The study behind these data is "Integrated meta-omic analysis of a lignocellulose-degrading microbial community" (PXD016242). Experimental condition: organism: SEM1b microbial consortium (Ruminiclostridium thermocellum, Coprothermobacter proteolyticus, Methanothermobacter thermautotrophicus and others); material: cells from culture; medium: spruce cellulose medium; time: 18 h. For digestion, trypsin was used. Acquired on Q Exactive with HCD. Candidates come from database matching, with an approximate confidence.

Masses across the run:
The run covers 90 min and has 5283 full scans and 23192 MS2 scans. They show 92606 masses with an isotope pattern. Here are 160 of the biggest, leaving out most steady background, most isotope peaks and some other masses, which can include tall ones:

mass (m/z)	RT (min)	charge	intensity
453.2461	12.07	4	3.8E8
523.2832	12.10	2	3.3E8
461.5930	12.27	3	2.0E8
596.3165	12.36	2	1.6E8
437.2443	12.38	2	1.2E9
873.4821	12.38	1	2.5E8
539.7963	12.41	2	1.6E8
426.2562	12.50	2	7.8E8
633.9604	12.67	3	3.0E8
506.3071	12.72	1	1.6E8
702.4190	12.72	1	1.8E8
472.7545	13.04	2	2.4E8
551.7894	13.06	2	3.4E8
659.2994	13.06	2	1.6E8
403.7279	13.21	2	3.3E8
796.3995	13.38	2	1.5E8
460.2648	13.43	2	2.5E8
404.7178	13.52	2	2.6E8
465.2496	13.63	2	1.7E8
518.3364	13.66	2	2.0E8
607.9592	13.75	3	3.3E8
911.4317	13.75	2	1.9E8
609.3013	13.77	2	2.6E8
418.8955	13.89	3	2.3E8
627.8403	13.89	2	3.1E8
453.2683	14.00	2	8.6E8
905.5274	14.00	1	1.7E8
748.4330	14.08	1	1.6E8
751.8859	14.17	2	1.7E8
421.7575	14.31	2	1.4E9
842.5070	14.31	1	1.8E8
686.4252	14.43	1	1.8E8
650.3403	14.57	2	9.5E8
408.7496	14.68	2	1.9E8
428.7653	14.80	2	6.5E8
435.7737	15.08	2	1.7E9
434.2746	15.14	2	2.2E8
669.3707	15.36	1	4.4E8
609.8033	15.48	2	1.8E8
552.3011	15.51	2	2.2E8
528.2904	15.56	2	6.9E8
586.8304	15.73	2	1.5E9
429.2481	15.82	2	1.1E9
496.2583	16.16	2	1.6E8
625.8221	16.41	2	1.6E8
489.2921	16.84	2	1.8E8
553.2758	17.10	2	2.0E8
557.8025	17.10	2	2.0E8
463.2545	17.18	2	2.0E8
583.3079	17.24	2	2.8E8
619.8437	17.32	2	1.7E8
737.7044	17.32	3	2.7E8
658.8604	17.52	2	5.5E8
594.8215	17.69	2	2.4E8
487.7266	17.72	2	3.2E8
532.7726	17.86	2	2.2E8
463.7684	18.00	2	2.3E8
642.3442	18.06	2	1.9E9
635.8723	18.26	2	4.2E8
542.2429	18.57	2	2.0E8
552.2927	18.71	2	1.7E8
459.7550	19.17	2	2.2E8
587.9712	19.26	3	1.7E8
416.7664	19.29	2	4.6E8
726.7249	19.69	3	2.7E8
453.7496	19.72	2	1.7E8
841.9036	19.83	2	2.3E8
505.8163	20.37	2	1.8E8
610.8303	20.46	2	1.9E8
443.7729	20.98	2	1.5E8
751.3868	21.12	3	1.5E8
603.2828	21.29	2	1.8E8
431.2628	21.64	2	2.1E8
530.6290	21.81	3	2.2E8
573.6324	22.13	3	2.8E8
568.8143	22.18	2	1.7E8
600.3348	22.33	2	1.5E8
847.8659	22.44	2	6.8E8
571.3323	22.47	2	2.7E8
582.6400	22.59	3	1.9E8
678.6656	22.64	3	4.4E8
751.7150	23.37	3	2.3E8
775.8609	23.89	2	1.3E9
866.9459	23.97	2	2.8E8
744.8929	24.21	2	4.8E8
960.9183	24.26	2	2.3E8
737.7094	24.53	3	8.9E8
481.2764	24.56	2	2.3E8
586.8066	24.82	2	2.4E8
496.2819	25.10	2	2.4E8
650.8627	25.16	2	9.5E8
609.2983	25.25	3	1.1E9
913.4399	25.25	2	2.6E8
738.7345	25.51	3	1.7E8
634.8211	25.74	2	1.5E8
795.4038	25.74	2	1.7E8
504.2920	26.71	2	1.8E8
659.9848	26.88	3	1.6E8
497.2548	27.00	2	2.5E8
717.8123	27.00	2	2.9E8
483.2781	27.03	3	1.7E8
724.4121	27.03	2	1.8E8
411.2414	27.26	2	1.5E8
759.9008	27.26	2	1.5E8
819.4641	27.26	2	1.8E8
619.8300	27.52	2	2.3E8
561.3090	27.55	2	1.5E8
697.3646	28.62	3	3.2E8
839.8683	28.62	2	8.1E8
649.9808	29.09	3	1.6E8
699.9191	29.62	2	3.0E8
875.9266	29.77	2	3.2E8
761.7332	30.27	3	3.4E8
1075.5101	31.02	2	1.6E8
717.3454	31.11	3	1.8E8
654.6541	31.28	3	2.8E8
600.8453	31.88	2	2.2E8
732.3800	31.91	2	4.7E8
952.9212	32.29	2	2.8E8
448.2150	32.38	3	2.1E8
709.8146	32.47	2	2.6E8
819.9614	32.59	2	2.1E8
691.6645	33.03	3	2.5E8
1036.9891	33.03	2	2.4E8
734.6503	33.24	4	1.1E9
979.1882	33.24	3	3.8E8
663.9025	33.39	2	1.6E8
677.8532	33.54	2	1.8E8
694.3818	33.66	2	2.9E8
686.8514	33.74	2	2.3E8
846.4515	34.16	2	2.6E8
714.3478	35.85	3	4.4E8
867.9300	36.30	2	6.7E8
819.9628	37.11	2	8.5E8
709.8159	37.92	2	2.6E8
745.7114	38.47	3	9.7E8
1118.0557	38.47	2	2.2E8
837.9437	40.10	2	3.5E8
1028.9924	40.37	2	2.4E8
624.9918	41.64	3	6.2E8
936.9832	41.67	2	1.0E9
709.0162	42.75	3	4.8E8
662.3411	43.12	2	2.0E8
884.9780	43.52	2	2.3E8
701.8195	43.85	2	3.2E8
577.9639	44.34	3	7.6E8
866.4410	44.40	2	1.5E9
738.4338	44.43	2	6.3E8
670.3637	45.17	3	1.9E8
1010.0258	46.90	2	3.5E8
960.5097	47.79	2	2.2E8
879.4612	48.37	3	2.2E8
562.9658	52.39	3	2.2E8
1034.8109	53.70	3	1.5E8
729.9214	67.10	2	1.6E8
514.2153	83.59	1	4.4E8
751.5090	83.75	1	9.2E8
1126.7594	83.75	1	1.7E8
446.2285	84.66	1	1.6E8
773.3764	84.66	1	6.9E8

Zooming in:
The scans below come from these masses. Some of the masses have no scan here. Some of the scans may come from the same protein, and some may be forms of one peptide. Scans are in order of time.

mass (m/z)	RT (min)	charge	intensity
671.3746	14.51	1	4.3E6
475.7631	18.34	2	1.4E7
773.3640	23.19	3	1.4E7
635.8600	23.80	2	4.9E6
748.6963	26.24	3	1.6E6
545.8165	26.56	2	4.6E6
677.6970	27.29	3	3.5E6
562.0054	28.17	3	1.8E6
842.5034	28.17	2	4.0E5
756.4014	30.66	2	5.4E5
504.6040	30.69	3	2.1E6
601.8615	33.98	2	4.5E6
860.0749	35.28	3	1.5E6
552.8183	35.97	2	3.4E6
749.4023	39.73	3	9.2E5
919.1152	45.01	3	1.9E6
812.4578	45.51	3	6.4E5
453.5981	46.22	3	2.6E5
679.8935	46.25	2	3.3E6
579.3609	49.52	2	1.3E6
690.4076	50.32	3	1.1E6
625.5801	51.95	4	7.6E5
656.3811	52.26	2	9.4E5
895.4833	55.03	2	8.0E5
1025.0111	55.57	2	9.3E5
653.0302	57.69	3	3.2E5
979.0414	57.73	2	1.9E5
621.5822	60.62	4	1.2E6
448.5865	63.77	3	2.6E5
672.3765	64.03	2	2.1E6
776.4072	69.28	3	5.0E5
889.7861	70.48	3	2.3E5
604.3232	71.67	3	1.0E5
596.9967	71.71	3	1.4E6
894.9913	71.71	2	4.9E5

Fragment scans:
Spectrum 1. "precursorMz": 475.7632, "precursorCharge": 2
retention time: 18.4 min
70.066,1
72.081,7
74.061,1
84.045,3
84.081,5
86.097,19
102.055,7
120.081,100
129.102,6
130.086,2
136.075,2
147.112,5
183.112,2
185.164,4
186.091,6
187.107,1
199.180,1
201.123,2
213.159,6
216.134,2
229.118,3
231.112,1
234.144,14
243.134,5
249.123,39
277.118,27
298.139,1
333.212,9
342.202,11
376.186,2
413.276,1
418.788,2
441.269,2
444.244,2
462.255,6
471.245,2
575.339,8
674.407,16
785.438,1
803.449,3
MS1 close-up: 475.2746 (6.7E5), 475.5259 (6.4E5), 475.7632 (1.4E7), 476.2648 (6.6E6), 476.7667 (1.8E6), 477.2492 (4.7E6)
Suggested sequence: unknown

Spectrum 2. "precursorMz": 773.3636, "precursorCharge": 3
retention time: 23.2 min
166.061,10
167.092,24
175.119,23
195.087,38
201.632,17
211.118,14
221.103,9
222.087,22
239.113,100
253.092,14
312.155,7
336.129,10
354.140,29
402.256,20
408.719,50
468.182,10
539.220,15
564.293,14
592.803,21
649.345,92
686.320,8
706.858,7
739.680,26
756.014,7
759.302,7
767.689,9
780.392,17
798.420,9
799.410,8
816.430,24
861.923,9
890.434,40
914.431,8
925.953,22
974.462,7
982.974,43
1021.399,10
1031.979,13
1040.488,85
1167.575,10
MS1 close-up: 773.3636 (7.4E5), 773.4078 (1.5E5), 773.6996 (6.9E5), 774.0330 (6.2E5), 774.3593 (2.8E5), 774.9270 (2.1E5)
Suggested sequence: unassigned

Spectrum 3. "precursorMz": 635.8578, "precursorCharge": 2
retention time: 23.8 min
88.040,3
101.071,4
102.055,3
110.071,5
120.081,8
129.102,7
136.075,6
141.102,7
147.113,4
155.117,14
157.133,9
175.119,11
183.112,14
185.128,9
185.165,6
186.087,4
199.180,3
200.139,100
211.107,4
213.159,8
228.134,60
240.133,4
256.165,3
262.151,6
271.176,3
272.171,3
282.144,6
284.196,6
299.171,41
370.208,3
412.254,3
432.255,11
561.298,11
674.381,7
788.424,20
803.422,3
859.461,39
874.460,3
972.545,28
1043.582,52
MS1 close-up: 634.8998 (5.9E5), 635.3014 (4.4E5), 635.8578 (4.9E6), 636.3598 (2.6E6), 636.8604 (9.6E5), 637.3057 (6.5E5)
Suggested sequence: NIALANLEAVSR
ID confidence: almost certain
Also possible: none in contention
Assignments: y1 = 175.119 | y2 = 262.151 | y4 = 432.255 | y5 = 561.298 | y6 = 674.381 | y7 = 788.424 | y8 = 859.461 | y9 = 972.545 | y10 = 1043.582 | b2 = 228.134 | b3 = 299.171 | b4 = 412.254 | b2-NH3 = 211.107 | b3-NH3 = 282.144 | a2 = 200.139 | a3 = 271.176 | int. IA-CO = 157.133 | int. IA = 185.128 | int. AN = 186.087 | int. ALA = 256.165 | int. ALAN = 370.208 | imm E = 102.055

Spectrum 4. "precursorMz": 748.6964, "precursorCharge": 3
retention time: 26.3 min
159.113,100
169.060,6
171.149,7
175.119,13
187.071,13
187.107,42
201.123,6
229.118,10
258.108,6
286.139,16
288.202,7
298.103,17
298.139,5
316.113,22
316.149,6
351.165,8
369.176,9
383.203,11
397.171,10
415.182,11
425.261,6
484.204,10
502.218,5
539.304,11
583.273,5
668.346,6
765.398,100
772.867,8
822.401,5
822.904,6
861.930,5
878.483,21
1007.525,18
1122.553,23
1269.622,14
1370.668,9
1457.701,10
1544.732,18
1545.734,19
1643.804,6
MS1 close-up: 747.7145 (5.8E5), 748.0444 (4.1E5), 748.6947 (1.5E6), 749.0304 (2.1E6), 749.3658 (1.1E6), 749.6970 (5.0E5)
Suggested sequence: SVEGEVVSSTFDELPENHLR
ID confidence: almost certain
Also possible: none in contention
Assignments: y1 = 175.119 | y2 = 288.202 | y3 = 425.261 | y4 = 539.304 | y5 = 668.346 | y6 = 765.398 | y6++ = 383.203 | y7 = 878.483 | y8 = 1007.525 | y10 = 1269.622 | y11 = 1370.668 | y12 = 1457.701 | y13 = 1544.732 | y13++ = 772.867 | y14 = 1643.804 | y14++ = 822.401 | b2 = 187.107 | b3 = 316.149 | b5 = 502.218 | b3-H2O = 298.139 | b5-H2O = 484.204 | b6-H2O = 583.273 | a2 = 159.113 | int. EG-H2O = 169.060 | int. EG = 187.071 | int. VE-CO = 201.123 | int. VE = 229.118 | int. VEG = 286.139 | int. EGE-H2O = 298.103 | int. EGE = 316.113 | int. VEGE = 415.182 | y14++ iso1 = 822.904 | y13 iso1 = 1545.734

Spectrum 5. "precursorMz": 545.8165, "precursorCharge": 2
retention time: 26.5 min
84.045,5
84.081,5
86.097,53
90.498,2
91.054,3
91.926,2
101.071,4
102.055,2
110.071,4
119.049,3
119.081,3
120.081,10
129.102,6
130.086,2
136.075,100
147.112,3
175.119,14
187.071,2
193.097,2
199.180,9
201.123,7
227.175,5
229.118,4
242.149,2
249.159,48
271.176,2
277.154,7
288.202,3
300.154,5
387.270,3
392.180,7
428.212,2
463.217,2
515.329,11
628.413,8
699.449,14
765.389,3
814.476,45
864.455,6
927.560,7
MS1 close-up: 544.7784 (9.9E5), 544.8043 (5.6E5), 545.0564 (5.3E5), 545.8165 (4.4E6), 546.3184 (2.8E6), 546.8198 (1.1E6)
Suggested sequence: YLDAIQVLR
ID confidence: almost certain
Also possible: none in contention
Assignments: y1 = 175.119 | y2 = 288.202 | y3 = 387.270 | y4 = 515.329 | y5 = 628.413 | y6 = 699.449 | y7 = 814.476 | y8 = 927.560 | b2 = 277.154 | b3 = 392.180 | b4 = 463.217 | y2-NH3 = 271.176 | a2 = 249.159 | int. DA = 187.071 | int. LD-CO = 201.123 | int. LD = 229.118 | int. IQ = 242.149 | int. LDA = 300.154 | int. DAIQ = 428.212 | imm Q-NH3 = 84.045 | imm L/I = 86.097 | imm Q = 101.071 | imm Y = 136.075

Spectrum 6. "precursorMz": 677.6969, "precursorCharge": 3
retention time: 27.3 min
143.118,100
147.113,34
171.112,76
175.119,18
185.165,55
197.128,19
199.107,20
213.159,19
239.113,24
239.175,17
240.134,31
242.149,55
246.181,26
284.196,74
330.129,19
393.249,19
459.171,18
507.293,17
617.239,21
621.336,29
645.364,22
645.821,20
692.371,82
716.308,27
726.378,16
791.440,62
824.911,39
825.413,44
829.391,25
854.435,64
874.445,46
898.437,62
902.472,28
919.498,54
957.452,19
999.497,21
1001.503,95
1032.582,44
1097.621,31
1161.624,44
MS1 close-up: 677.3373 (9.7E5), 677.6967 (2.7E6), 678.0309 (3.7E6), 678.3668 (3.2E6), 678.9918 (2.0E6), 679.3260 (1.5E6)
Suggested sequence: GLIVDDEKEIQVANNFVK
ID confidence: almost certain
Also possible: none in contention
Assignments: y1 = 147.113 | y2 = 246.181 | y3 = 393.249 | y3++ = 197.128 | y4 = 507.293 | y5 = 621.336 | y6 = 692.371 | y7 = 791.440 | y8 = 919.498 | y9 = 1032.582 | y10 = 1161.624 | y11++ = 645.364 | y14++ = 824.911 | y15++ = 874.445 | b2 = 171.112 | b3 = 284.196 | b9 = 999.497 | y8-NH3 = 902.472 | a2 = 143.118 | int. IV-CO = 185.165 | int. IV = 213.159 | int. IQ = 242.149 | int. VDD = 330.129 | int. VDDE = 459.171 | y14++ iso1 = 825.413

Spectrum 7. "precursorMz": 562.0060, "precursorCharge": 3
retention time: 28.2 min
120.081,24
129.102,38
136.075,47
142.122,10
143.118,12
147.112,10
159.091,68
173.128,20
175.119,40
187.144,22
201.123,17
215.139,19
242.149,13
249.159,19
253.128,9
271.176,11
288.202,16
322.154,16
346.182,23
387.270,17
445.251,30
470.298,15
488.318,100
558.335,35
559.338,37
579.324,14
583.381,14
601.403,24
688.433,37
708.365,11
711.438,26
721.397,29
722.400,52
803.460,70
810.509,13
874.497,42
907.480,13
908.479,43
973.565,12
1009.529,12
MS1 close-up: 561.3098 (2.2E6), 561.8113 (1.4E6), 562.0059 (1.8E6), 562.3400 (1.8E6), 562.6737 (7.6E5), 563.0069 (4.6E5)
Suggested sequence: LKEVLQVADSITVLR
ID confidence: almost certain
Also possible: none in contention
Assignments: y1 = 175.119 | y2 = 288.202 | y3 = 387.270 | y4 = 488.318 | y5 = 601.403 | y6 = 688.433 | y7 = 803.460 | y8 = 874.497 | y9 = 973.565 | b4 = 470.298 | b5 = 583.381 | b6 = 711.438 | b7 = 810.509 | y2-NH3 = 271.176 | int. SI-CO = 173.128 | int. IT-CO = 187.144 | int. SI = 201.123 | int. IT = 215.139 | int. LQ = 242.149

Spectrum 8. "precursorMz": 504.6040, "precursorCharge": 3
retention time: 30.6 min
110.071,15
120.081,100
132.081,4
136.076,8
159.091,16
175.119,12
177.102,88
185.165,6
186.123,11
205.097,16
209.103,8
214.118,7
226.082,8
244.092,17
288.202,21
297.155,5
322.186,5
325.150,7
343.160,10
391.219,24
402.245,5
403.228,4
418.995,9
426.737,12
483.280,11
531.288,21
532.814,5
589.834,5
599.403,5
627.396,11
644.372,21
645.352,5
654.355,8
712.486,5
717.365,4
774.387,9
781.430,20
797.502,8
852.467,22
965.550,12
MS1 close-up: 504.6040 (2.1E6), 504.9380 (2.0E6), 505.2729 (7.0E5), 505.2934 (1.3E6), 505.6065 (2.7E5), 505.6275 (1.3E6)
Suggested sequence: GFENVLAHIENIR
ID confidence: almost certain
Also possible: none in contention
Assignments: y1 = 175.119 | y2 = 288.202 | y3 = 402.245 | y4 = 531.288 | y5 = 644.372 | y6 = 781.430 | y6++ = 391.219 | y7 = 852.467 | y7++ = 426.737 | y8 = 965.550 | y8++ = 483.280 | y9++ = 532.814 | y10++ = 589.834 | y11++ = 654.355 | b2 = 205.097 | y11-H2O++ = 645.352 | a2 = 177.102 | int. NV-CO = 186.123 | int. AH = 209.103 | int. NV = 214.118 | int. EN-H2O = 226.082 | int. EN = 244.092 | int. LAH = 322.186 | int. ENV-H2O = 325.150 | int. ENV = 343.160 | imm H = 110.071 | imm F = 120.081

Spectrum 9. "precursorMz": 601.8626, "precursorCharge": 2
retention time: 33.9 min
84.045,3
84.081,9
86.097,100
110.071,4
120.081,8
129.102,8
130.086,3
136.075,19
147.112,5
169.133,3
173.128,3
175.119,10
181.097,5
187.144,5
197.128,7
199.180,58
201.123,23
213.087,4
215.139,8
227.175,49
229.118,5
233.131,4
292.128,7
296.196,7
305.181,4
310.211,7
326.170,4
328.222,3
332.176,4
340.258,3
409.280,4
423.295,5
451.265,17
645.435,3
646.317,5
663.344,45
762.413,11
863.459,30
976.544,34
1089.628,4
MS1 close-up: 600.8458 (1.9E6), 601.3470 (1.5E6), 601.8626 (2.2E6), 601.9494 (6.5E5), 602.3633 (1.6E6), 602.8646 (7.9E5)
Suggested sequence: ILLTVPDIYR
ID confidence: almost certain
Also possible: none in contention
Assignments: y1 = 175.119 | y3 = 451.265 | y5 = 663.344 | y5++ = 332.176 | y6 = 762.413 | y7 = 863.459 | y8 = 976.544 | y9 = 1089.628 | b2 = 227.175 | b3 = 340.258 | y5-NH3 = 646.317 | b4-H2O = 423.295 | a2 = 199.180 | int. VP-CO = 169.133 | int. TV-CO = 173.128 | int. LT-CO = 187.144 | int. VP = 197.128 | int. TV = 201.123 | int. PD = 213.087 | int. LT = 215.139 | int. DI = 229.118 | int. LLT-H2O = 310.211 | int. PDI = 326.170 | int. LLT = 328.222 | imm L/I = 86.097 | imm Y = 136.075

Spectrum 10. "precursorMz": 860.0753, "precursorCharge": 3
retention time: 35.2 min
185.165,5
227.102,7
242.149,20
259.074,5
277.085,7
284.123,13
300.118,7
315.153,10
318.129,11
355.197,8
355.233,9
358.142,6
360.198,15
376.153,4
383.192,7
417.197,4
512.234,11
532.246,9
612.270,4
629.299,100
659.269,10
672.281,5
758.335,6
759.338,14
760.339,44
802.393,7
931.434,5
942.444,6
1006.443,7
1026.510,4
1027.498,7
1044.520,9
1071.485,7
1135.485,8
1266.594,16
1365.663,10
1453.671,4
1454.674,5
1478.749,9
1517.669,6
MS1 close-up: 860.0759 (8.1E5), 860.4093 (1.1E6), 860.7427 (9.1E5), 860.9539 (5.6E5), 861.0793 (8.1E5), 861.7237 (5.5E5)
Suggested sequence: none found

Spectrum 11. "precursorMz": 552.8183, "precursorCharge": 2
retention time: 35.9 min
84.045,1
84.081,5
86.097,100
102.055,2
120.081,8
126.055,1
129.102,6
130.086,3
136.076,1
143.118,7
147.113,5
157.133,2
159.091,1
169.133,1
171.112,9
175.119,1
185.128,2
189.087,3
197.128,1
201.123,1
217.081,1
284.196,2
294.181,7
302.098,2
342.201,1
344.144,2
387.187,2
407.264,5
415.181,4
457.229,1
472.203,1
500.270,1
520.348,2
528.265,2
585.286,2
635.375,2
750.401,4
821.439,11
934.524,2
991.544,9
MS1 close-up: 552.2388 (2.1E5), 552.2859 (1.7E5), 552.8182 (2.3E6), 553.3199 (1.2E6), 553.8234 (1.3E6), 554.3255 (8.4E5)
Suggested sequence: IGIADDILFK
ID confidence: almost certain
Also possible: none in contention
Assignments: y1 = 147.113 | y2 = 294.181 | y3 = 407.264 | y4 = 520.348 | y5 = 635.375 | y6 = 750.401 | y7 = 821.439 | y8 = 934.524 | y9 = 991.544 | b2 = 171.112 | b3 = 284.196 | b6 = 585.286 | y1-H2O = 129.102 | y1-NH3 = 130.086 | a2 = 143.118 | int. IA-CO = 157.133 | int. IA = 185.128 | int. ADD = 302.098 | int. DIL = 342.201 | int. DDI = 344.144 | int. IADD = 415.181 | int. DDIL = 457.229 | imm K-NH3 = 84.081 | imm L/I = 86.097 | imm F = 120.081

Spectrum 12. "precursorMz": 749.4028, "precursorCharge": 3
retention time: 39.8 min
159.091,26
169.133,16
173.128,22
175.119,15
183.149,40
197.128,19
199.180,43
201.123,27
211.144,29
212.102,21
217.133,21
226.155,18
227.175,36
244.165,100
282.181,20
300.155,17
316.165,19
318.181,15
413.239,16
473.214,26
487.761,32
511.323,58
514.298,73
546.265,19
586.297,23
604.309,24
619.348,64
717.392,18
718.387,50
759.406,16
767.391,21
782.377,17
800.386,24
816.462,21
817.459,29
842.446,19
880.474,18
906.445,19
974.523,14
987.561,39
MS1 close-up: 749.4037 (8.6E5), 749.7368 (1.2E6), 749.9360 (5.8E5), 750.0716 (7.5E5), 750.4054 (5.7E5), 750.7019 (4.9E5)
Suggested sequence: ISAGAGFIVPLAGSVM[Oxidation]TM[Oxidation]PGLPK
ID confidence: highly likely
Also possible: none in contention
Assignments: y2 = 244.165 | y5 = 511.323 | y7 = 759.406 | y8 = 906.445 | b2 = 201.123 | b7 = 604.309 | b8 = 717.392 | b9 = 816.462 | y2-H2O = 226.155 | y8-CH4SO = 842.446 | b7-H2O = 586.297 | a2 = 173.128 | int. PLA = 282.181 | int. GFI = 318.181

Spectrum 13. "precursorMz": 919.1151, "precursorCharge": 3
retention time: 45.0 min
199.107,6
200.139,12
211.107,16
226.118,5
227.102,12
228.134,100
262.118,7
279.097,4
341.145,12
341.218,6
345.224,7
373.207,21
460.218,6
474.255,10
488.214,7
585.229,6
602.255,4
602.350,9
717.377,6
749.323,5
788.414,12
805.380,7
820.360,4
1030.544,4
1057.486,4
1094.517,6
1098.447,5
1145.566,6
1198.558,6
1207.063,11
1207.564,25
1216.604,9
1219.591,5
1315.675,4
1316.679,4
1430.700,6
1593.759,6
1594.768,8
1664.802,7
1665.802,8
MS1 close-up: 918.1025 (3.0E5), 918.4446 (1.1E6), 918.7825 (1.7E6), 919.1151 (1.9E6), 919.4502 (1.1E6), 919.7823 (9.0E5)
Suggested sequence: LNIPEN[Deamidated]FNFAYDVADEIADKTPEK at M+1
ID confidence: less likely
Also possible: LNIPENFN[Deamidated]FAYDVADEIADKTPEK at M+1, less likely; LNIPENFNFAYDVADEIADKTPEK at M+2, less likely
Assignments, taking the likeliest candidate: y3 = 373.207 | y4 = 474.255 | y5 = 602.350 | y6 = 717.377 | y7 = 788.414 | y9 = 1030.544 | y10 = 1145.566 | y11 = 1216.604 | y12 = 1315.675 | y13 = 1430.700 | y14 = 1593.759 | y15 = 1664.802 | y21++ = 1207.564 | b2 = 228.134 | b3 = 341.218 | y21-H2O++ = 1198.558 | b2-NH3 = 211.107 | a2 = 200.139 | int. TP = 199.107 | int. PE = 227.102 | int. FN = 262.118 | int. YD = 279.097 | y12 iso1 = 1316.679 | y14 iso1 = 1594.768 | y15 iso1 = 1665.802

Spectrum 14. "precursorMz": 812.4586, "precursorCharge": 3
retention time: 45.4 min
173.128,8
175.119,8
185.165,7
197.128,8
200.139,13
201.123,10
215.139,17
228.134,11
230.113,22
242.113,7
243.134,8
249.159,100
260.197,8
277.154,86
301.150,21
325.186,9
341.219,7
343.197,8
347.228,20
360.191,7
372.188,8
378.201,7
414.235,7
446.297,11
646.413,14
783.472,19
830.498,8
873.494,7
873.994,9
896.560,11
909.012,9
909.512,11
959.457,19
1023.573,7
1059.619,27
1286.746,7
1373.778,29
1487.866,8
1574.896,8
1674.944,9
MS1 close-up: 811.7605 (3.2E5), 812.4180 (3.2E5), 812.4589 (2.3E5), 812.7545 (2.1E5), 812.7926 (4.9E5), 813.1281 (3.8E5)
Suggested sequence: IYITQAATSISNIYLHSIVSIK
ID confidence: almost certain
Also possible: none in contention
Assignments: y2 = 260.197 | y3 = 347.228 | y4 = 446.297 | y6 = 646.413 | y7 = 783.472 | y8 = 896.560 | y9 = 1059.619 | y11 = 1286.746 | y12 = 1373.778 | y15 = 1674.944 | y16++ = 873.494 | y17++ = 909.012 | y19++ = 1023.573 | b2 = 277.154 | y4-NH3++ = 215.139 | a2 = 249.159 | int. SI-CO = 173.128 | int. NI-CO = 200.139 | int. SI = 201.123 | int. NI = 228.134 | int. TQ = 230.113 | int. TQA = 301.150 | int. ITQ-H2O = 325.186 | int. ITQ = 343.197 | int. YIT-H2O = 360.191 | int. TQAA = 372.188 | int. YIT = 378.201 | int. ITQA = 414.235 | y16++ iso1 = 873.994 | y17++ iso1 = 909.512

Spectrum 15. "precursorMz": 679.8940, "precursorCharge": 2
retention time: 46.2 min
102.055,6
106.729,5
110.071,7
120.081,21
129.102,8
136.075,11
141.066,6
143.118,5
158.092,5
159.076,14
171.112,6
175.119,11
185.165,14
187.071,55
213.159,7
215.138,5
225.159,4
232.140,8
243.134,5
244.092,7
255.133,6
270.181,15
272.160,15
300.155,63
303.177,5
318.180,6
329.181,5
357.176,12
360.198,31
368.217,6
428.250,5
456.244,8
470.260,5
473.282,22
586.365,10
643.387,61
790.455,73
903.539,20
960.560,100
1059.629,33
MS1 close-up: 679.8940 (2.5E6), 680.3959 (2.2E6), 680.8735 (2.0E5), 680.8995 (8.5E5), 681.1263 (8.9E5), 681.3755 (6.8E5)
Suggested sequence: GEIVGLFGLIGAGR
ID confidence: almost certain
Also possible: none in contention
Assignments: y1 = 175.119 | y2 = 232.140 | y3 = 303.177 | y4 = 360.198 | y5 = 473.282 | y6 = 586.365 | y7 = 643.387 | y8 = 790.455 | y9 = 903.539 | y10 = 960.560 | y11 = 1059.629 | b2 = 187.071 | b3 = 300.155 | b5 = 456.244 | y1-NH3 = 158.092 | a2 = 159.076 | a3 = 272.160 | a5 = 428.250 | int. GL-CO = 143.118 | int. GL = 171.112 | int. IV-CO = 185.165 | int. IV = 213.159 | int. EI-CO = 215.138 | int. EI = 243.134 | int. IVG = 270.181 | int. GLF = 318.180 | imm E = 102.055 | imm F = 120.081

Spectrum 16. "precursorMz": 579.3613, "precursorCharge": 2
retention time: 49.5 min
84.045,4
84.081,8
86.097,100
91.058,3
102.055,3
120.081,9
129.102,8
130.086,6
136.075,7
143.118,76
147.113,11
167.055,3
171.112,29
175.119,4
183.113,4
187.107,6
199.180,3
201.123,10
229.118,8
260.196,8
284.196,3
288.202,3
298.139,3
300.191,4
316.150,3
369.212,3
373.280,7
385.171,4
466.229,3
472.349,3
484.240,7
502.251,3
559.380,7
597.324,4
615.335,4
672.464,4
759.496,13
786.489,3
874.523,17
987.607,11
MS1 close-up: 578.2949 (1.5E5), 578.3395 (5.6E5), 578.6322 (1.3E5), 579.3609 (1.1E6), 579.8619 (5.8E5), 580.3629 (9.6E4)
Suggested sequence: GILDSLSVIIK
ID confidence: almost certain
Also possible: none in contention
Assignments: y1 = 147.113 | y2 = 260.196 | y3 = 373.280 | y4 = 472.349 | y5 = 559.380 | y6 = 672.464 | y7 = 759.496 | y8 = 874.523 | y9 = 987.607 | b2 = 171.112 | b3 = 284.196 | y1-H2O = 129.102 | y1-NH3 = 130.086 | a2 = 143.118 | int. SL-H2O = 183.113 | int. SV = 187.107 | int. SL = 201.123 | int. LD = 229.118 | int. LDS-H2O = 298.139 | int. LSV = 300.191 | int. LDS = 316.150 | imm K-NH3 = 84.081 | imm L/I = 86.097

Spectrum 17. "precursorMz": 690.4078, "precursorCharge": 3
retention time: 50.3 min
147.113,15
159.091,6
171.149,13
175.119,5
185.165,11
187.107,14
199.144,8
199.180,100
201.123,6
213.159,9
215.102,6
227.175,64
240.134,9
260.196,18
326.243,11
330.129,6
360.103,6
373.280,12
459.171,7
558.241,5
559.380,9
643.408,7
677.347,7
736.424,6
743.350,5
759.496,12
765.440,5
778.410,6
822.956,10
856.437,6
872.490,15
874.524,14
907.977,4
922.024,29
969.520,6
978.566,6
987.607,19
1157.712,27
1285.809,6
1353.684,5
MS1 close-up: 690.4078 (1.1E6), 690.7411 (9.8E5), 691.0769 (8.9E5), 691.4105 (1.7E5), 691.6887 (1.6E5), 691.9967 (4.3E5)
Against scan 16, this peptide measures about 911.49 Da heavier. Recurring here: that scan's y1, y2, y3, y5, y7, y8 and y9.
Suggested sequence: IIVVDDEKGILDSLSVIIK
ID confidence: almost certain
Also possible: none in contention
Assignments: y1 = 147.113 | y2 = 260.196 | y3 = 373.280 | y5 = 559.380 | y7 = 759.496 | y8 = 874.524 | y9 = 987.607 | y11 = 1157.712 | y12 = 1285.809 | y12++ = 643.408 | y14++ = 765.440 | y15++ = 822.956 | y16++ = 872.490 | y17++ = 922.024 | y18++ = 978.566 | b2 = 227.175 | b3 = 326.243 | b9 = 969.520 | a2 = 199.180 | int. VV-CO = 171.149 | int. IV-CO = 185.165 | int. SV = 187.107 | int. VV = 199.144 | int. SL = 201.123 | int. IV = 213.159 | int. VD = 215.102 | int. VDD = 330.129 | int. DDE = 360.103 | int. VDDE = 459.171

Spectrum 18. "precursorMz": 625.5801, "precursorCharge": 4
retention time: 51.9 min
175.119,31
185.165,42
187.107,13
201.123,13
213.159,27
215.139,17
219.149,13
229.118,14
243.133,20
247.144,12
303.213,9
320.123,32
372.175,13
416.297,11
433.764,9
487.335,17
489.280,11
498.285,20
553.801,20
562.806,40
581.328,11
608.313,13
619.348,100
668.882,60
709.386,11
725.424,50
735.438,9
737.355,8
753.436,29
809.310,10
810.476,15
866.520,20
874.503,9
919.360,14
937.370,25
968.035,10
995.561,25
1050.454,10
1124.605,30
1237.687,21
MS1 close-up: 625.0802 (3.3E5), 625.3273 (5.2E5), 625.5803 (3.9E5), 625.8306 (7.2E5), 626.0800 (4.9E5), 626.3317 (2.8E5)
Suggested sequence: DGFVM[Oxidation]GEGAGILILEELDHALKR
ID confidence: almost certain
Also possible: none in contention
Assignments: y1 = 175.119 | y2 = 303.213 | y3 = 416.297 | y4 = 487.335 | y6+++ = 247.144 | y11++ = 668.882 | y12++ = 725.424 | y14++ = 810.476 | y16++ = 874.503 | b3 = 320.123 | b8 = 809.310 | b10 = 937.370 | b11 = 1050.454 | b10-H2O = 919.360 | int. LEE = 372.175

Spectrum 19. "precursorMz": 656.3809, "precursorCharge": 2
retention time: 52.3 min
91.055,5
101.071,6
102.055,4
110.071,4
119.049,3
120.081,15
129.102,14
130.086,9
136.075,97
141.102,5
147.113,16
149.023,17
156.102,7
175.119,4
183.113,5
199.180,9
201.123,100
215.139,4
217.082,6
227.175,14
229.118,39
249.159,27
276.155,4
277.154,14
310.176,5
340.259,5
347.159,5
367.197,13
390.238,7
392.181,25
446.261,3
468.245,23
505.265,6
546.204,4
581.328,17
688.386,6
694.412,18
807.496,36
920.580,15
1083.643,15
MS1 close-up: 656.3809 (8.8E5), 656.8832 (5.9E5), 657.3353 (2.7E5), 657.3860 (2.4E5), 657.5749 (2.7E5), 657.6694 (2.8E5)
Suggested sequence: DIYILLLTGYK
ID confidence: almost certain
Also possible: none in contention
Assignments: y1 = 147.113 | y2 = 310.176 | y3 = 367.197 | y4 = 468.245 | y5 = 581.328 | y6 = 694.412 | y7 = 807.496 | y8 = 920.580 | y9 = 1083.643 | b2 = 229.118 | b3 = 392.181 | b4 = 505.265 | y1-H2O = 129.102 | y1-NH3 = 130.086 | a2 = 201.123 | int. IL-CO = 199.180 | int. LT = 215.139 | int. IL = 227.175 | int. IY-CO = 249.159 | int. IY = 277.154 | int. ILL = 340.259 | int. IYI = 390.238 | imm Y = 136.075

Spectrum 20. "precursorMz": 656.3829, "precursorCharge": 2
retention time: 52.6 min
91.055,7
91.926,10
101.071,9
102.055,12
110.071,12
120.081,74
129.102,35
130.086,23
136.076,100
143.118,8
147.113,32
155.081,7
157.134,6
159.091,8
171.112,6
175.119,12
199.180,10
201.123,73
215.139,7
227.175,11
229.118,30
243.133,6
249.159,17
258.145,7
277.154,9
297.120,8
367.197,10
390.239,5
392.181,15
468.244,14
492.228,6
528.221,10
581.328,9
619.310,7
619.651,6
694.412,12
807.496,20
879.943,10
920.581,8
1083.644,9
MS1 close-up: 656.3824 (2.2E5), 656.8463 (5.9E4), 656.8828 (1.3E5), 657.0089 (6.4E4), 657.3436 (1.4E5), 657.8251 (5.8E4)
The same precursor as scan 19 and at about the same time. Recurring here: scan 19's y1, y3, y4, y5, y6, y7, y8 and y9.
Suggested sequence: DIYILLLTGYK
ID confidence: almost certain
Also possible: none in contention
Assignments: y1 = 147.113 | y3 = 367.197 | y4 = 468.244 | y5 = 581.328 | y6 = 694.412 | y7 = 807.496 | y8 = 920.581 | y9 = 1083.644 | b2 = 229.118 | b3 = 392.181 | y1-H2O = 129.102 | y1-NH3 = 130.086 | a2 = 201.123 | int. IL-CO = 199.180 | int. LT = 215.139 | int. IL = 227.175 | int. IY-CO = 249.159 | int. IY = 277.154 | int. IYI = 390.239 | imm Y = 136.076

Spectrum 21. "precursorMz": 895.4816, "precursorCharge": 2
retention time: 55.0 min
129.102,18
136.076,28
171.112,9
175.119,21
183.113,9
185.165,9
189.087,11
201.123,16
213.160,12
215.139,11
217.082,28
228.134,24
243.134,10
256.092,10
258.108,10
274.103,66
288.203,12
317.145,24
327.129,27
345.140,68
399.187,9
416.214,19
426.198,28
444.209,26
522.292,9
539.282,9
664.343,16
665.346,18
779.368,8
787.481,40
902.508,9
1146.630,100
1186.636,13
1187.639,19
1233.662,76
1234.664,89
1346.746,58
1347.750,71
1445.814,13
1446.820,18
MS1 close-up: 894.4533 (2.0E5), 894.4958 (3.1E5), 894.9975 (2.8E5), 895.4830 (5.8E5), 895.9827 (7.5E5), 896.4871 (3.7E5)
Suggested sequence: SEGAVLSPFDSWLILR
ID confidence: almost certain
Also possible: none in contention
Assignments: y1 = 175.119 | y2 = 288.203 | y6 = 787.481 | y7 = 902.508 | y9 = 1146.630 | y10 = 1233.662 | y11 = 1346.746 | y12 = 1445.814 | b2 = 217.082 | b3 = 274.103 | b4 = 345.140 | b5 = 444.209 | b3-H2O = 256.092 | b4-H2O = 327.129 | b5-H2O = 426.198 | b6-H2O = 539.282 | a2 = 189.087 | a4 = 317.145 | a5 = 416.214 | int. AV = 171.112 | int. LS-H2O = 183.113 | int. VL-CO = 185.165 | int. LS = 201.123 | int. VL = 213.160 | int. GAV = 228.134 | int. EGA = 258.108 | y10 iso1 = 1234.664 | y11 iso1 = 1347.750 | y12 iso1 = 1446.820

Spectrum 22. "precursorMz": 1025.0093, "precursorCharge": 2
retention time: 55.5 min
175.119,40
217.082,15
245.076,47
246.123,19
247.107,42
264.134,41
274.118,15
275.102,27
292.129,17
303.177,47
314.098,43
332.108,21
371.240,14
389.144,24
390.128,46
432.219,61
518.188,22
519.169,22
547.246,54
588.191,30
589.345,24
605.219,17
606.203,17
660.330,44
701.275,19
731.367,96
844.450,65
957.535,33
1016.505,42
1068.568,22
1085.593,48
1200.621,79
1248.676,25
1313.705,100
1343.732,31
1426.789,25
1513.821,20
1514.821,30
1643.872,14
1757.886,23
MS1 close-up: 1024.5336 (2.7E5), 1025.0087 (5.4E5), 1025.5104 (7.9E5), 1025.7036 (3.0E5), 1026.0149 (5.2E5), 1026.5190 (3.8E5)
Suggested sequence: unassigned

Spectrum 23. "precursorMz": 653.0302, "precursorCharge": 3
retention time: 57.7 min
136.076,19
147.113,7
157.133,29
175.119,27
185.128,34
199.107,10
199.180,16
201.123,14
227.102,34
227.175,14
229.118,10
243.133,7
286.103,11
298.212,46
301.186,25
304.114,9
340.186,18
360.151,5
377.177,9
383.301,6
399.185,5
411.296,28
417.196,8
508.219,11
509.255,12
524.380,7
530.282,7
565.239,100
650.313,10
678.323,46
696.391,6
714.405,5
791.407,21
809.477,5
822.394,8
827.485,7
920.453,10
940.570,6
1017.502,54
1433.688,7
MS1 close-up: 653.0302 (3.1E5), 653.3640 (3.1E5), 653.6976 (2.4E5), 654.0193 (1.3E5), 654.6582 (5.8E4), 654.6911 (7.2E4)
Suggested sequence: AILLISSELPEILGMSDR
ID confidence: almost certain
Also possible: none in contention
Assignments: y1 = 175.119 | y3 = 377.177 | y4 = 508.219 | y5 = 565.239 | y6 = 678.323 | y7 = 791.407 | y8 = 920.453 | y9 = 1017.502 | y9++ = 509.255 | y13 = 1433.688 | b2 = 185.128 | b3 = 298.212 | b4 = 411.296 | b5 = 524.380 | b8 = 827.485 | b9 = 940.570 | y3-NH3 = 360.151 | b8-H2O = 809.477 | a2 = 157.133 | a4 = 383.301 | int. PE-CO = 199.107 | int. IL-CO = 199.180 | int. IS = 201.123 | int. PE = 227.102 | int. IL = 227.175 | int. EL = 243.133 | int. SSE-H2O = 286.103 | int. SSE = 304.114 | int. ELP = 340.186 | int. ISSE = 417.196

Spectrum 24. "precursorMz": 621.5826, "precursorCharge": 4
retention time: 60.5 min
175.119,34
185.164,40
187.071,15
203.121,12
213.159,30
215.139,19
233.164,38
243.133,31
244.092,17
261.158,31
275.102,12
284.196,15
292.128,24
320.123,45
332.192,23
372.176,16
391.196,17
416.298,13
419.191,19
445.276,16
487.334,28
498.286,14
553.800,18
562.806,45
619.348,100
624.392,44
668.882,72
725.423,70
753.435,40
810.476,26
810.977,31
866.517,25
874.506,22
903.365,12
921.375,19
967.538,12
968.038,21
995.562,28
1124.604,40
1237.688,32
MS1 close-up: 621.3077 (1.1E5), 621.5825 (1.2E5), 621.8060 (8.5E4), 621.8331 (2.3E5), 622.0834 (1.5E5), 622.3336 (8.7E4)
Relative to scan 18, this peptide measures about 15.99 Da lighter. Shared peaks include that scan's b3, y1, y3, y4, y11++, y12++, y14++ and y16++. Shifted by that mass: that scan's b10 to 921.375.
Suggested sequence: DGFVMGEGAGILILEELDHALKR
ID confidence: almost certain
Also possible: none in contention
Assignments: y1 = 175.119 | y3 = 416.298 | y4 = 487.334 | y5 = 624.392 | y11++ = 668.882 | y12++ = 725.423 | y14++ = 810.476 | y16++ = 874.506 | y18++ = 967.538 | b3 = 320.123 | b4 = 419.191 | b10 = 921.375 | b10-H2O = 903.365 | a3 = 292.128 | a4 = 391.196 | int. GEG = 244.092 | int. GIL = 284.196 | int. LEE = 372.176 | y14++ iso1 = 810.977 | y18++ iso1 = 968.038

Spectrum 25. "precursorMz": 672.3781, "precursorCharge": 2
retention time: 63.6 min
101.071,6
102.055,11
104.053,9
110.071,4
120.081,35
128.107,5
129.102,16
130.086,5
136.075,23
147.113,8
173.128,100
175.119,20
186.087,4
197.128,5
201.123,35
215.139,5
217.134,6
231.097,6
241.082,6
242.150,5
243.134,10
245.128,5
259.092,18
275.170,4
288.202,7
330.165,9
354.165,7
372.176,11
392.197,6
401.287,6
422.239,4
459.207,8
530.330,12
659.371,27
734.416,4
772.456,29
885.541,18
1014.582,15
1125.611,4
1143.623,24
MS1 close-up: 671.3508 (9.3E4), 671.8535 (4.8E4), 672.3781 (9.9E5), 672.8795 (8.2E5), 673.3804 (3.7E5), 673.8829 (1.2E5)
Suggested sequence: SIEELLEEILR
ID confidence: highly likely
Also possible: none in contention
Assignments: y1 = 175.119 | y2 = 288.202 | y3 = 401.287 | y4 = 530.330 | y5 = 659.371 | y6 = 772.456 | y7 = 885.541 | y8 = 1014.582 | y9 = 1143.623 | b2 = 201.123 | b3 = 330.165 | b4 = 459.207 | y9-H2O = 1125.611 | a2 = 173.128 | int. IE-CO = 215.139 | int. EE-CO = 231.097 | int. EE-H2O = 241.082 | int. IE = 243.134 | int. EE = 259.092 | int. IEE-H2O = 354.165 | int. IEE = 372.176 | imm E = 102.055

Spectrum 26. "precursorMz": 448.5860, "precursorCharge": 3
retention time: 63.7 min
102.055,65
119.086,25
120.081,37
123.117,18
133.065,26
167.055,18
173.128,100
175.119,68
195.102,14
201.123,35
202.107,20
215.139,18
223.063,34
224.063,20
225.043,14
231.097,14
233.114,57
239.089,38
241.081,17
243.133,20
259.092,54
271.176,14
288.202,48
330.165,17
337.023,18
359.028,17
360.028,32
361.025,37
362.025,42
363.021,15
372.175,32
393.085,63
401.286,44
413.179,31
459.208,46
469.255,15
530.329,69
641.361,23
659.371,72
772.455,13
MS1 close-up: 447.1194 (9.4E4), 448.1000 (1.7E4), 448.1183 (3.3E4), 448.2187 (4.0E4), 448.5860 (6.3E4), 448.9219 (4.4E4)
The same neutral mass as scan 25, in a different charge state and at about the same time. Recurring here: scan 25's b3, b4, y1, y2, y3, y4, y5 and y6.
Suggested sequence: SIEELLEEILR
ID confidence: almost certain
Also possible: none in contention
Assignments: y1 = 175.119 | y2 = 288.202 | y3 = 401.286 | y4 = 530.329 | y5 = 659.371 | y6 = 772.455 | b2 = 201.123 | b3 = 330.165 | b4 = 459.208 | y2-NH3 = 271.176 | y5-H2O = 641.361 | a2 = 173.128 | int. IE-CO = 215.139 | int. EE-CO = 231.097 | int. EE-H2O = 241.081 | int. IE = 243.133 | int. EE = 259.092 | int. IEE = 372.175 | imm E = 102.055

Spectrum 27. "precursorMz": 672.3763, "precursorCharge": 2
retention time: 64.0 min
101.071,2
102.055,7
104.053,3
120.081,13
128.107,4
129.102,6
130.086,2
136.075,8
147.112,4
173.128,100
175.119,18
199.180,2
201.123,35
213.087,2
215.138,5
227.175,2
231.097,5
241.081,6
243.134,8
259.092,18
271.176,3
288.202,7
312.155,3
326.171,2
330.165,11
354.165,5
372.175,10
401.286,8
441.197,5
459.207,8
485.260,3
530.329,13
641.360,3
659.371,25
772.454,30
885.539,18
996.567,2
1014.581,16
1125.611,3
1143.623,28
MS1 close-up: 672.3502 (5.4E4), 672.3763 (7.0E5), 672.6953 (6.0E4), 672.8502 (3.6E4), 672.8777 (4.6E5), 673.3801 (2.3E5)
The same neutral mass as scan 26, in a different charge state and at about the same time. Shared peaks include scan 26's b3, b4, y1, y2, y3, y4, y5 and y6.
Suggested sequence: SIEELLEEILR
ID confidence: almost certain
Also possible: none in contention
Assignments: y1 = 175.119 | y2 = 288.202 | y3 = 401.286 | y4 = 530.329 | y5 = 659.371 | y6 = 772.454 | y7 = 885.539 | y8 = 1014.581 | y9 = 1143.623 | b2 = 201.123 | b3 = 330.165 | b4 = 459.207 | y2-NH3 = 271.176 | y5-H2O = 641.360 | y8-H2O = 996.567 | y9-H2O = 1125.611 | b3-H2O = 312.155 | b4-H2O = 441.197 | a2 = 173.128 | int. LL-CO = 199.180 | int. IE-CO = 215.138 | int. LL = 227.175 | int. EE-CO = 231.097 | int. EE-H2O = 241.081 | int. IE = 243.134 | int. EE = 259.092 | int. IEE-H2O = 354.165 | int. IEE = 372.175 | int. IEEL = 485.260 | imm E = 102.055

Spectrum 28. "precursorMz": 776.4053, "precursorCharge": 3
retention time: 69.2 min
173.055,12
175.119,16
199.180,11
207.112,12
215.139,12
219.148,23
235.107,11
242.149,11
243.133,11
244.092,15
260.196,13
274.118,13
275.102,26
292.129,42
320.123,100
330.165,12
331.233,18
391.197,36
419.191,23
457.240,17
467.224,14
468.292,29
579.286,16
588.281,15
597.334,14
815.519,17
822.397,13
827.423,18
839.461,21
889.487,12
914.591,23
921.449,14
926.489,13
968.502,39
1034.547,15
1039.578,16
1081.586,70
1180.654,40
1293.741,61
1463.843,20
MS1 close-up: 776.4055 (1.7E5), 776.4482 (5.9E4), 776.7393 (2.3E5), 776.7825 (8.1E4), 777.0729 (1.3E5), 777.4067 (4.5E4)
Compared with scan 24, the neutral mass is about 156.11 Da lighter. The peaks in common include that scan's b3 and b4. Moved by the same mass, divided by the ion's charge: that scan's y3 to 260.196 (y2 here), y4 to 331.233 (y3 here), y5 to 468.292 (y4 here), y18++ to 889.487 (y17++ here).
Suggested sequence: DGFVMGEGAGILILEELDHALK
ID confidence: highly likely
Also possible: none in contention
Assignments: y2 = 260.196 | y3 = 331.233 | y4 = 468.292 | y10 = 1180.654 | y11 = 1293.741 | y13 = 1463.843 | y17++ = 889.487 | b2 = 173.055 | b3 = 320.123 | b4 = 419.191 | a3 = 292.129 | a4 = 391.197 | int. LE-CO = 215.139 | int. AGI = 242.149 | int. LE = 243.133 | int. GEG = 244.092

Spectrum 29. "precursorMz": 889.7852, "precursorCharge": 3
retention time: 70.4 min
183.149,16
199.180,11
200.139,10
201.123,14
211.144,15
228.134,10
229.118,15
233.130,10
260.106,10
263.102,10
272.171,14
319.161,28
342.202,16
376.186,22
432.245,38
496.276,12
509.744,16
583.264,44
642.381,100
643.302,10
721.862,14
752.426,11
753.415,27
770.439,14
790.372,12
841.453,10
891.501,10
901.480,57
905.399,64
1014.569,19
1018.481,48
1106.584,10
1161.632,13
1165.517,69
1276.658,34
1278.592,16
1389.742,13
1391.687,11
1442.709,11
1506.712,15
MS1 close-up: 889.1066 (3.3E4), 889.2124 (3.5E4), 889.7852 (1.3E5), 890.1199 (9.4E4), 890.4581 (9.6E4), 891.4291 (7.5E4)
Suggested sequence: VREEEFDLM[Oxidation]ILDFLMQPILGDK
ID confidence: almost certain
Also possible: none in contention
Assignments: y3 = 319.161 | y4 = 432.245 | y6 = 642.381 | y7 = 770.439 | y8 = 901.480 | y9 = 1014.569 | y10 = 1161.632 | y11 = 1276.658 | y12 = 1389.742 | b5 = 643.302 | b6 = 790.372 | b7 = 905.399 | b8 = 1018.481 | b8++ = 509.744 | b9 = 1165.517 | b9++ = 583.264 | b10 = 1278.592 | b11 = 1391.687 | b12 = 1506.712 | y7-H2O = 752.426 | y7-NH3 = 753.415 | b12-CH4SO = 1442.709 | int. PI-CO = 183.149 | int. DL-CO = 201.123 | int. PI = 211.144 | int. DL = 229.118 | int. MQ = 260.106 | int. FD = 263.102 | int. ILD = 342.202 | int. FDL = 376.186 | int. PILGD = 496.276

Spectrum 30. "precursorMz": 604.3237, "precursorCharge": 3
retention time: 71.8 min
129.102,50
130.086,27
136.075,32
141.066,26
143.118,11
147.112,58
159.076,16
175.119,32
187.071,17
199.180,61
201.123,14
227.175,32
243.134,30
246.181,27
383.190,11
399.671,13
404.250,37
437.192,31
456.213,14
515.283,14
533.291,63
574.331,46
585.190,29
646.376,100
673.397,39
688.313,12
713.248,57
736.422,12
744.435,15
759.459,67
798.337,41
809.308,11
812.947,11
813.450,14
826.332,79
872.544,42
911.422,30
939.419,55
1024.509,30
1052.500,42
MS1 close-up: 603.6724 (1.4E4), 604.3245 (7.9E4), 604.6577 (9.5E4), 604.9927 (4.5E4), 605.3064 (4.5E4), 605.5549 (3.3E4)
Suggested sequence: ADNFDQLILLIESAVK, carrying a sodium ion in place of a proton (+21.982 Da) at an undetermined site
ID confidence: highly likely
Also possible: none in contention
Assignments: y1 = 147.112 | y2 = 246.181 | y4 = 404.250 | y5 = 533.291 | y6 = 646.376 | y7 = 759.459 | y8 = 872.544 | y14++ = 812.947 | b2 = 187.071 | b5 = 585.190 | b6 = 713.248 | b7 = 826.332 | b8 = 939.419 | b9 = 1052.500 | y1-H2O = 129.102 | y1-NH3 = 130.086 | y5-H2O = 515.283 | b7-NH3 = 809.308 | a2 = 159.076 | a7 = 798.337 | a8 = 911.422 | a9 = 1024.509 | int. LI-CO = 199.180 | int. LI = 227.175 | int. IE = 243.134 | y14++ iso1 = 813.450

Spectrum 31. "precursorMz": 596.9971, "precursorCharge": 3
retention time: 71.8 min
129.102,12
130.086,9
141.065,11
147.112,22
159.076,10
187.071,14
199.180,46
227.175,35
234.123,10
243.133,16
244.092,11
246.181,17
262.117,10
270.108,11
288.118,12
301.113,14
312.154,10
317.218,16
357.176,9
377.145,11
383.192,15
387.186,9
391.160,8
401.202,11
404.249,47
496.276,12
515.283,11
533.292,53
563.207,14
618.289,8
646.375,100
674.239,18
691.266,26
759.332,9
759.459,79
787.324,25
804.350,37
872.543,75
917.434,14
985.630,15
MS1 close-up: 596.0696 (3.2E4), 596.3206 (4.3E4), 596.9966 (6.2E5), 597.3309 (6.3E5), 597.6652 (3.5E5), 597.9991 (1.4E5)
Against scan 30, the neutral mass is about 21.98 Da lighter. Recurring here: scan 30's b2, y1, y2, y4, y5, y6, y7 and y8. Shifted by that mass: scan 30's b5 to 563.207, b6 to 691.266, b7 to 804.350, b8 to 917.434.
Suggested sequence: ADNFDQLILLIESAVK
ID confidence: almost certain
Also possible: none in contention
Assignments: y1 = 147.112 | y2 = 246.181 | y3 = 317.218 | y4 = 404.249 | y5 = 533.292 | y6 = 646.375 | y7 = 759.459 | y8 = 872.543 | y9 = 985.630 | b2 = 187.071 | b3 = 301.113 | b5 = 563.207 | b6 = 691.266 | b7 = 804.350 | b8 = 917.434 | y1-H2O = 129.102 | y1-NH3 = 130.086 | y5-H2O = 515.283 | b6-NH3 = 674.239 | b7-NH3 = 787.324 | a2 = 159.076 | int. LI-CO = 199.180 | int. LI = 227.175 | int. NF-CO = 234.123 | int. IE = 243.133 | int. DQ = 244.092 | int. NF = 262.117 | int. ESA-H2O = 270.108 | int. ESA = 288.118 | int. DQL = 357.176 | int. DNF = 377.145 | int. ESAV = 387.186 | int. FDQ = 391.160 | int. IESA = 401.202

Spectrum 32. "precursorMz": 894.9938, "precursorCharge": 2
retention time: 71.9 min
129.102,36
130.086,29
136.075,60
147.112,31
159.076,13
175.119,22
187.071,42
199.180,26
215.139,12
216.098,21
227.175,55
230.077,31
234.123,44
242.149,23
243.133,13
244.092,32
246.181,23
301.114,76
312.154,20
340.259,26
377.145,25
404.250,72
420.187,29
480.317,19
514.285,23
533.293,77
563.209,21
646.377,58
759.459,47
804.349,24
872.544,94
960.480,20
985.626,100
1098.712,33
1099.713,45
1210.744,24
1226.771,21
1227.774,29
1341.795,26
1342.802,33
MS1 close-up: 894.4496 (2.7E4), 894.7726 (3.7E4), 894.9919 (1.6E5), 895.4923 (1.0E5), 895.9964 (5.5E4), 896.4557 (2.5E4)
The same neutral mass as scan 31, at another charge and at about the same time. The peaks in common include that scan's y1, y2, y4, y5, y6, y7, y8 and y9.
Suggested sequence: ADNFDQLILLIESAVK
ID confidence: almost certain
Also possible: none in contention
Assignments: y1 = 147.112 | y2 = 246.181 | y4 = 404.250 | y5 = 533.293 | y6 = 646.377 | y7 = 759.459 | y8 = 872.544 | y9 = 985.626 | y10 = 1098.712 | y11 = 1226.771 | y12 = 1341.795 | b2 = 187.071 | b3 = 301.114 | b5 = 563.209 | b7 = 804.349 | y1-H2O = 129.102 | y1-NH3 = 130.086 | a2 = 159.076 | int. LI-CO = 199.180 | int. IE-CO = 215.139 | int. DQ-CO = 216.098 | int. LI = 227.175 | int. DN = 230.077 | int. QL = 242.149 | int. IE = 243.133 | int. DQ = 244.092 | int. LIL = 340.259 | int. DNF = 377.145 | y11 iso1 = 1227.774 | y12 iso1 = 1342.802

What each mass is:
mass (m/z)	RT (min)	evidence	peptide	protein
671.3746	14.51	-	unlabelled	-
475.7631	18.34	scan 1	unlabelled	-
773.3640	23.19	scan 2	unlabelled	-
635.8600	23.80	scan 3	NIALANLEAVSR	mglA
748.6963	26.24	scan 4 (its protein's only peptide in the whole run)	SVEGEVVSSTFDELPENHLR	rho (rests on one peptide)
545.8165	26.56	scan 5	YLDAIQVLR	Stage 0 sporulation protein A homolog (A3DF81)
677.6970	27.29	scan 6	GLIVDDEKEIQVANNFVK	mglA
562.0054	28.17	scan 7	LKEVLQVADSITVLR	mglA
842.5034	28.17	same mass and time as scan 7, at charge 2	LKEVLQVADSITVLR	mglA
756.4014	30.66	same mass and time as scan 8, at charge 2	GFENVLAHIENIR	fhs
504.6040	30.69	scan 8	GFENVLAHIENIR	fhs
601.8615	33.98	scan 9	ILLTVPDIYR	Stage 0 sporulation protein A homolog (A3DF81)
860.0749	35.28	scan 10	unlabelled	-
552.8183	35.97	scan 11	IGIADDILFK	Stage 0 sporulation protein A homolog (A3DF81)
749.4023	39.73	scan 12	ISAGAGFIVPLAGSVM[Oxidation]TM[Oxidation]PGLPK	fhs
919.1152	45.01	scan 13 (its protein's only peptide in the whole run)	LNIPEN[Deamidated]FNFAYDVADEIADKTPEK at M+1 (uncertain)	AMP-dependent synthetase and ligase (A3DCV8) (rests on one peptide)
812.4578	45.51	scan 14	IYITQAATSISNIYLHSIVSIK	Stage 0 sporulation protein A homolog (A3DF81)
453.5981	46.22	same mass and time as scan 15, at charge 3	GEIVGLFGLIGAGR	mglA
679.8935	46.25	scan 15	GEIVGLFGLIGAGR	mglA
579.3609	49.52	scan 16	GILDSLSVIIK	Stage 0 sporulation protein A homolog (A3DF81)
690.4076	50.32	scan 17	IIVVDDEKGILDSLSVIIK	Stage 0 sporulation protein A homolog (A3DF81)
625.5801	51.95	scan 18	DGFVM[Oxidation]GEGAGILILEELDHALKR	3-oxoacyl-[acyl-carrier-protein] synthase 2 (A0A1H2VBJ3)
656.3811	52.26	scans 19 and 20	DIYILLLTGYK	Stage 0 sporulation protein A homolog (A3DF81)
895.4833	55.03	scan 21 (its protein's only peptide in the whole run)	SEGAVLSPFDSWLILR	Cys/Met metabolism pyridoxal-phosphate-dependent protein (A3DJ69) (rests on one peptide)
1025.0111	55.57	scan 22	unlabelled	-
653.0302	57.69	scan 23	AILLISSELPEILGMSDR	mglA
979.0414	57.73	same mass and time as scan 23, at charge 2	AILLISSELPEILGMSDR	mglA
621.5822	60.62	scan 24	DGFVMGEGAGILILEELDHALKR	3-oxoacyl-[acyl-carrier-protein] synthase 2 (A0A1H2VBJ3)
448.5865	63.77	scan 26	SIEELLEEILR	Stage 0 sporulation protein A homolog (A3DF81)
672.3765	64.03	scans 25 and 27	SIEELLEEILR	Stage 0 sporulation protein A homolog (A3DF81)
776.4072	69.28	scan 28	DGFVMGEGAGILILEELDHALK	3-oxoacyl-[acyl-carrier-protein] synthase 2 (A0A1H2VBJ3)
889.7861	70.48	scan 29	VREEEFDLM[Oxidation]ILDFLMQPILGDK	Stage 0 sporulation protein A homolog (A3DF81)
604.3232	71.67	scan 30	ADNFDQLILLIESAVK plus a sodium ion in place of a proton (+21.982 Da), site not determined	Stage 0 sporulation protein A homolog (A3DF81)
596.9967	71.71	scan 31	ADNFDQLILLIESAVK	Stage 0 sporulation protein A homolog (A3DF81)
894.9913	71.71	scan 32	ADNFDQLILLIESAVK	Stage 0 sporulation protein A homolog (A3DF81)

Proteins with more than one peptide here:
- Scans 3, 6, 7, 15 and 23: 5 peptides of ABC-type sugar (Aldose) transport system, ATPase component (mglA, B5Y8T1, Coprothermobacter proteolyticus). These scans cover residues 204-218, 291-304, 365-394 and 461-478 of its 507 residues.
- Scans 5, 9, 11, 14, 16, 17, 19, 20, 25, 26, 27, 29, 30, 31 and 32: 10 peptides of Stage 0 sporulation protein A homolog (Cthe_1378, A3DF81, Acetivibrio thermocellus). These scans cover residues 14-32, 51-72, 83-93, 114-129, 147-156, 159-169, 269-290, 305-313 and 363-372 of its 506 residues.
- Scans 8 and 12: 2 peptides of Formate--tetrahydrofolate ligase (fhs, B5Y9A5, Coprothermobacter proteolyticus). These scans cover residues 330-342 and 489-511 of its 531 residues.
- Scans 18, 24 and 28: 2 peptides of 3-oxoacyl-[acyl-carrier-protein] synthase 2 (SAMN05660923_01068, A0A1H2VBJ3, Tepidimicrobium xylanilyticum). These scans cover residues 226-248 of its 412 residues.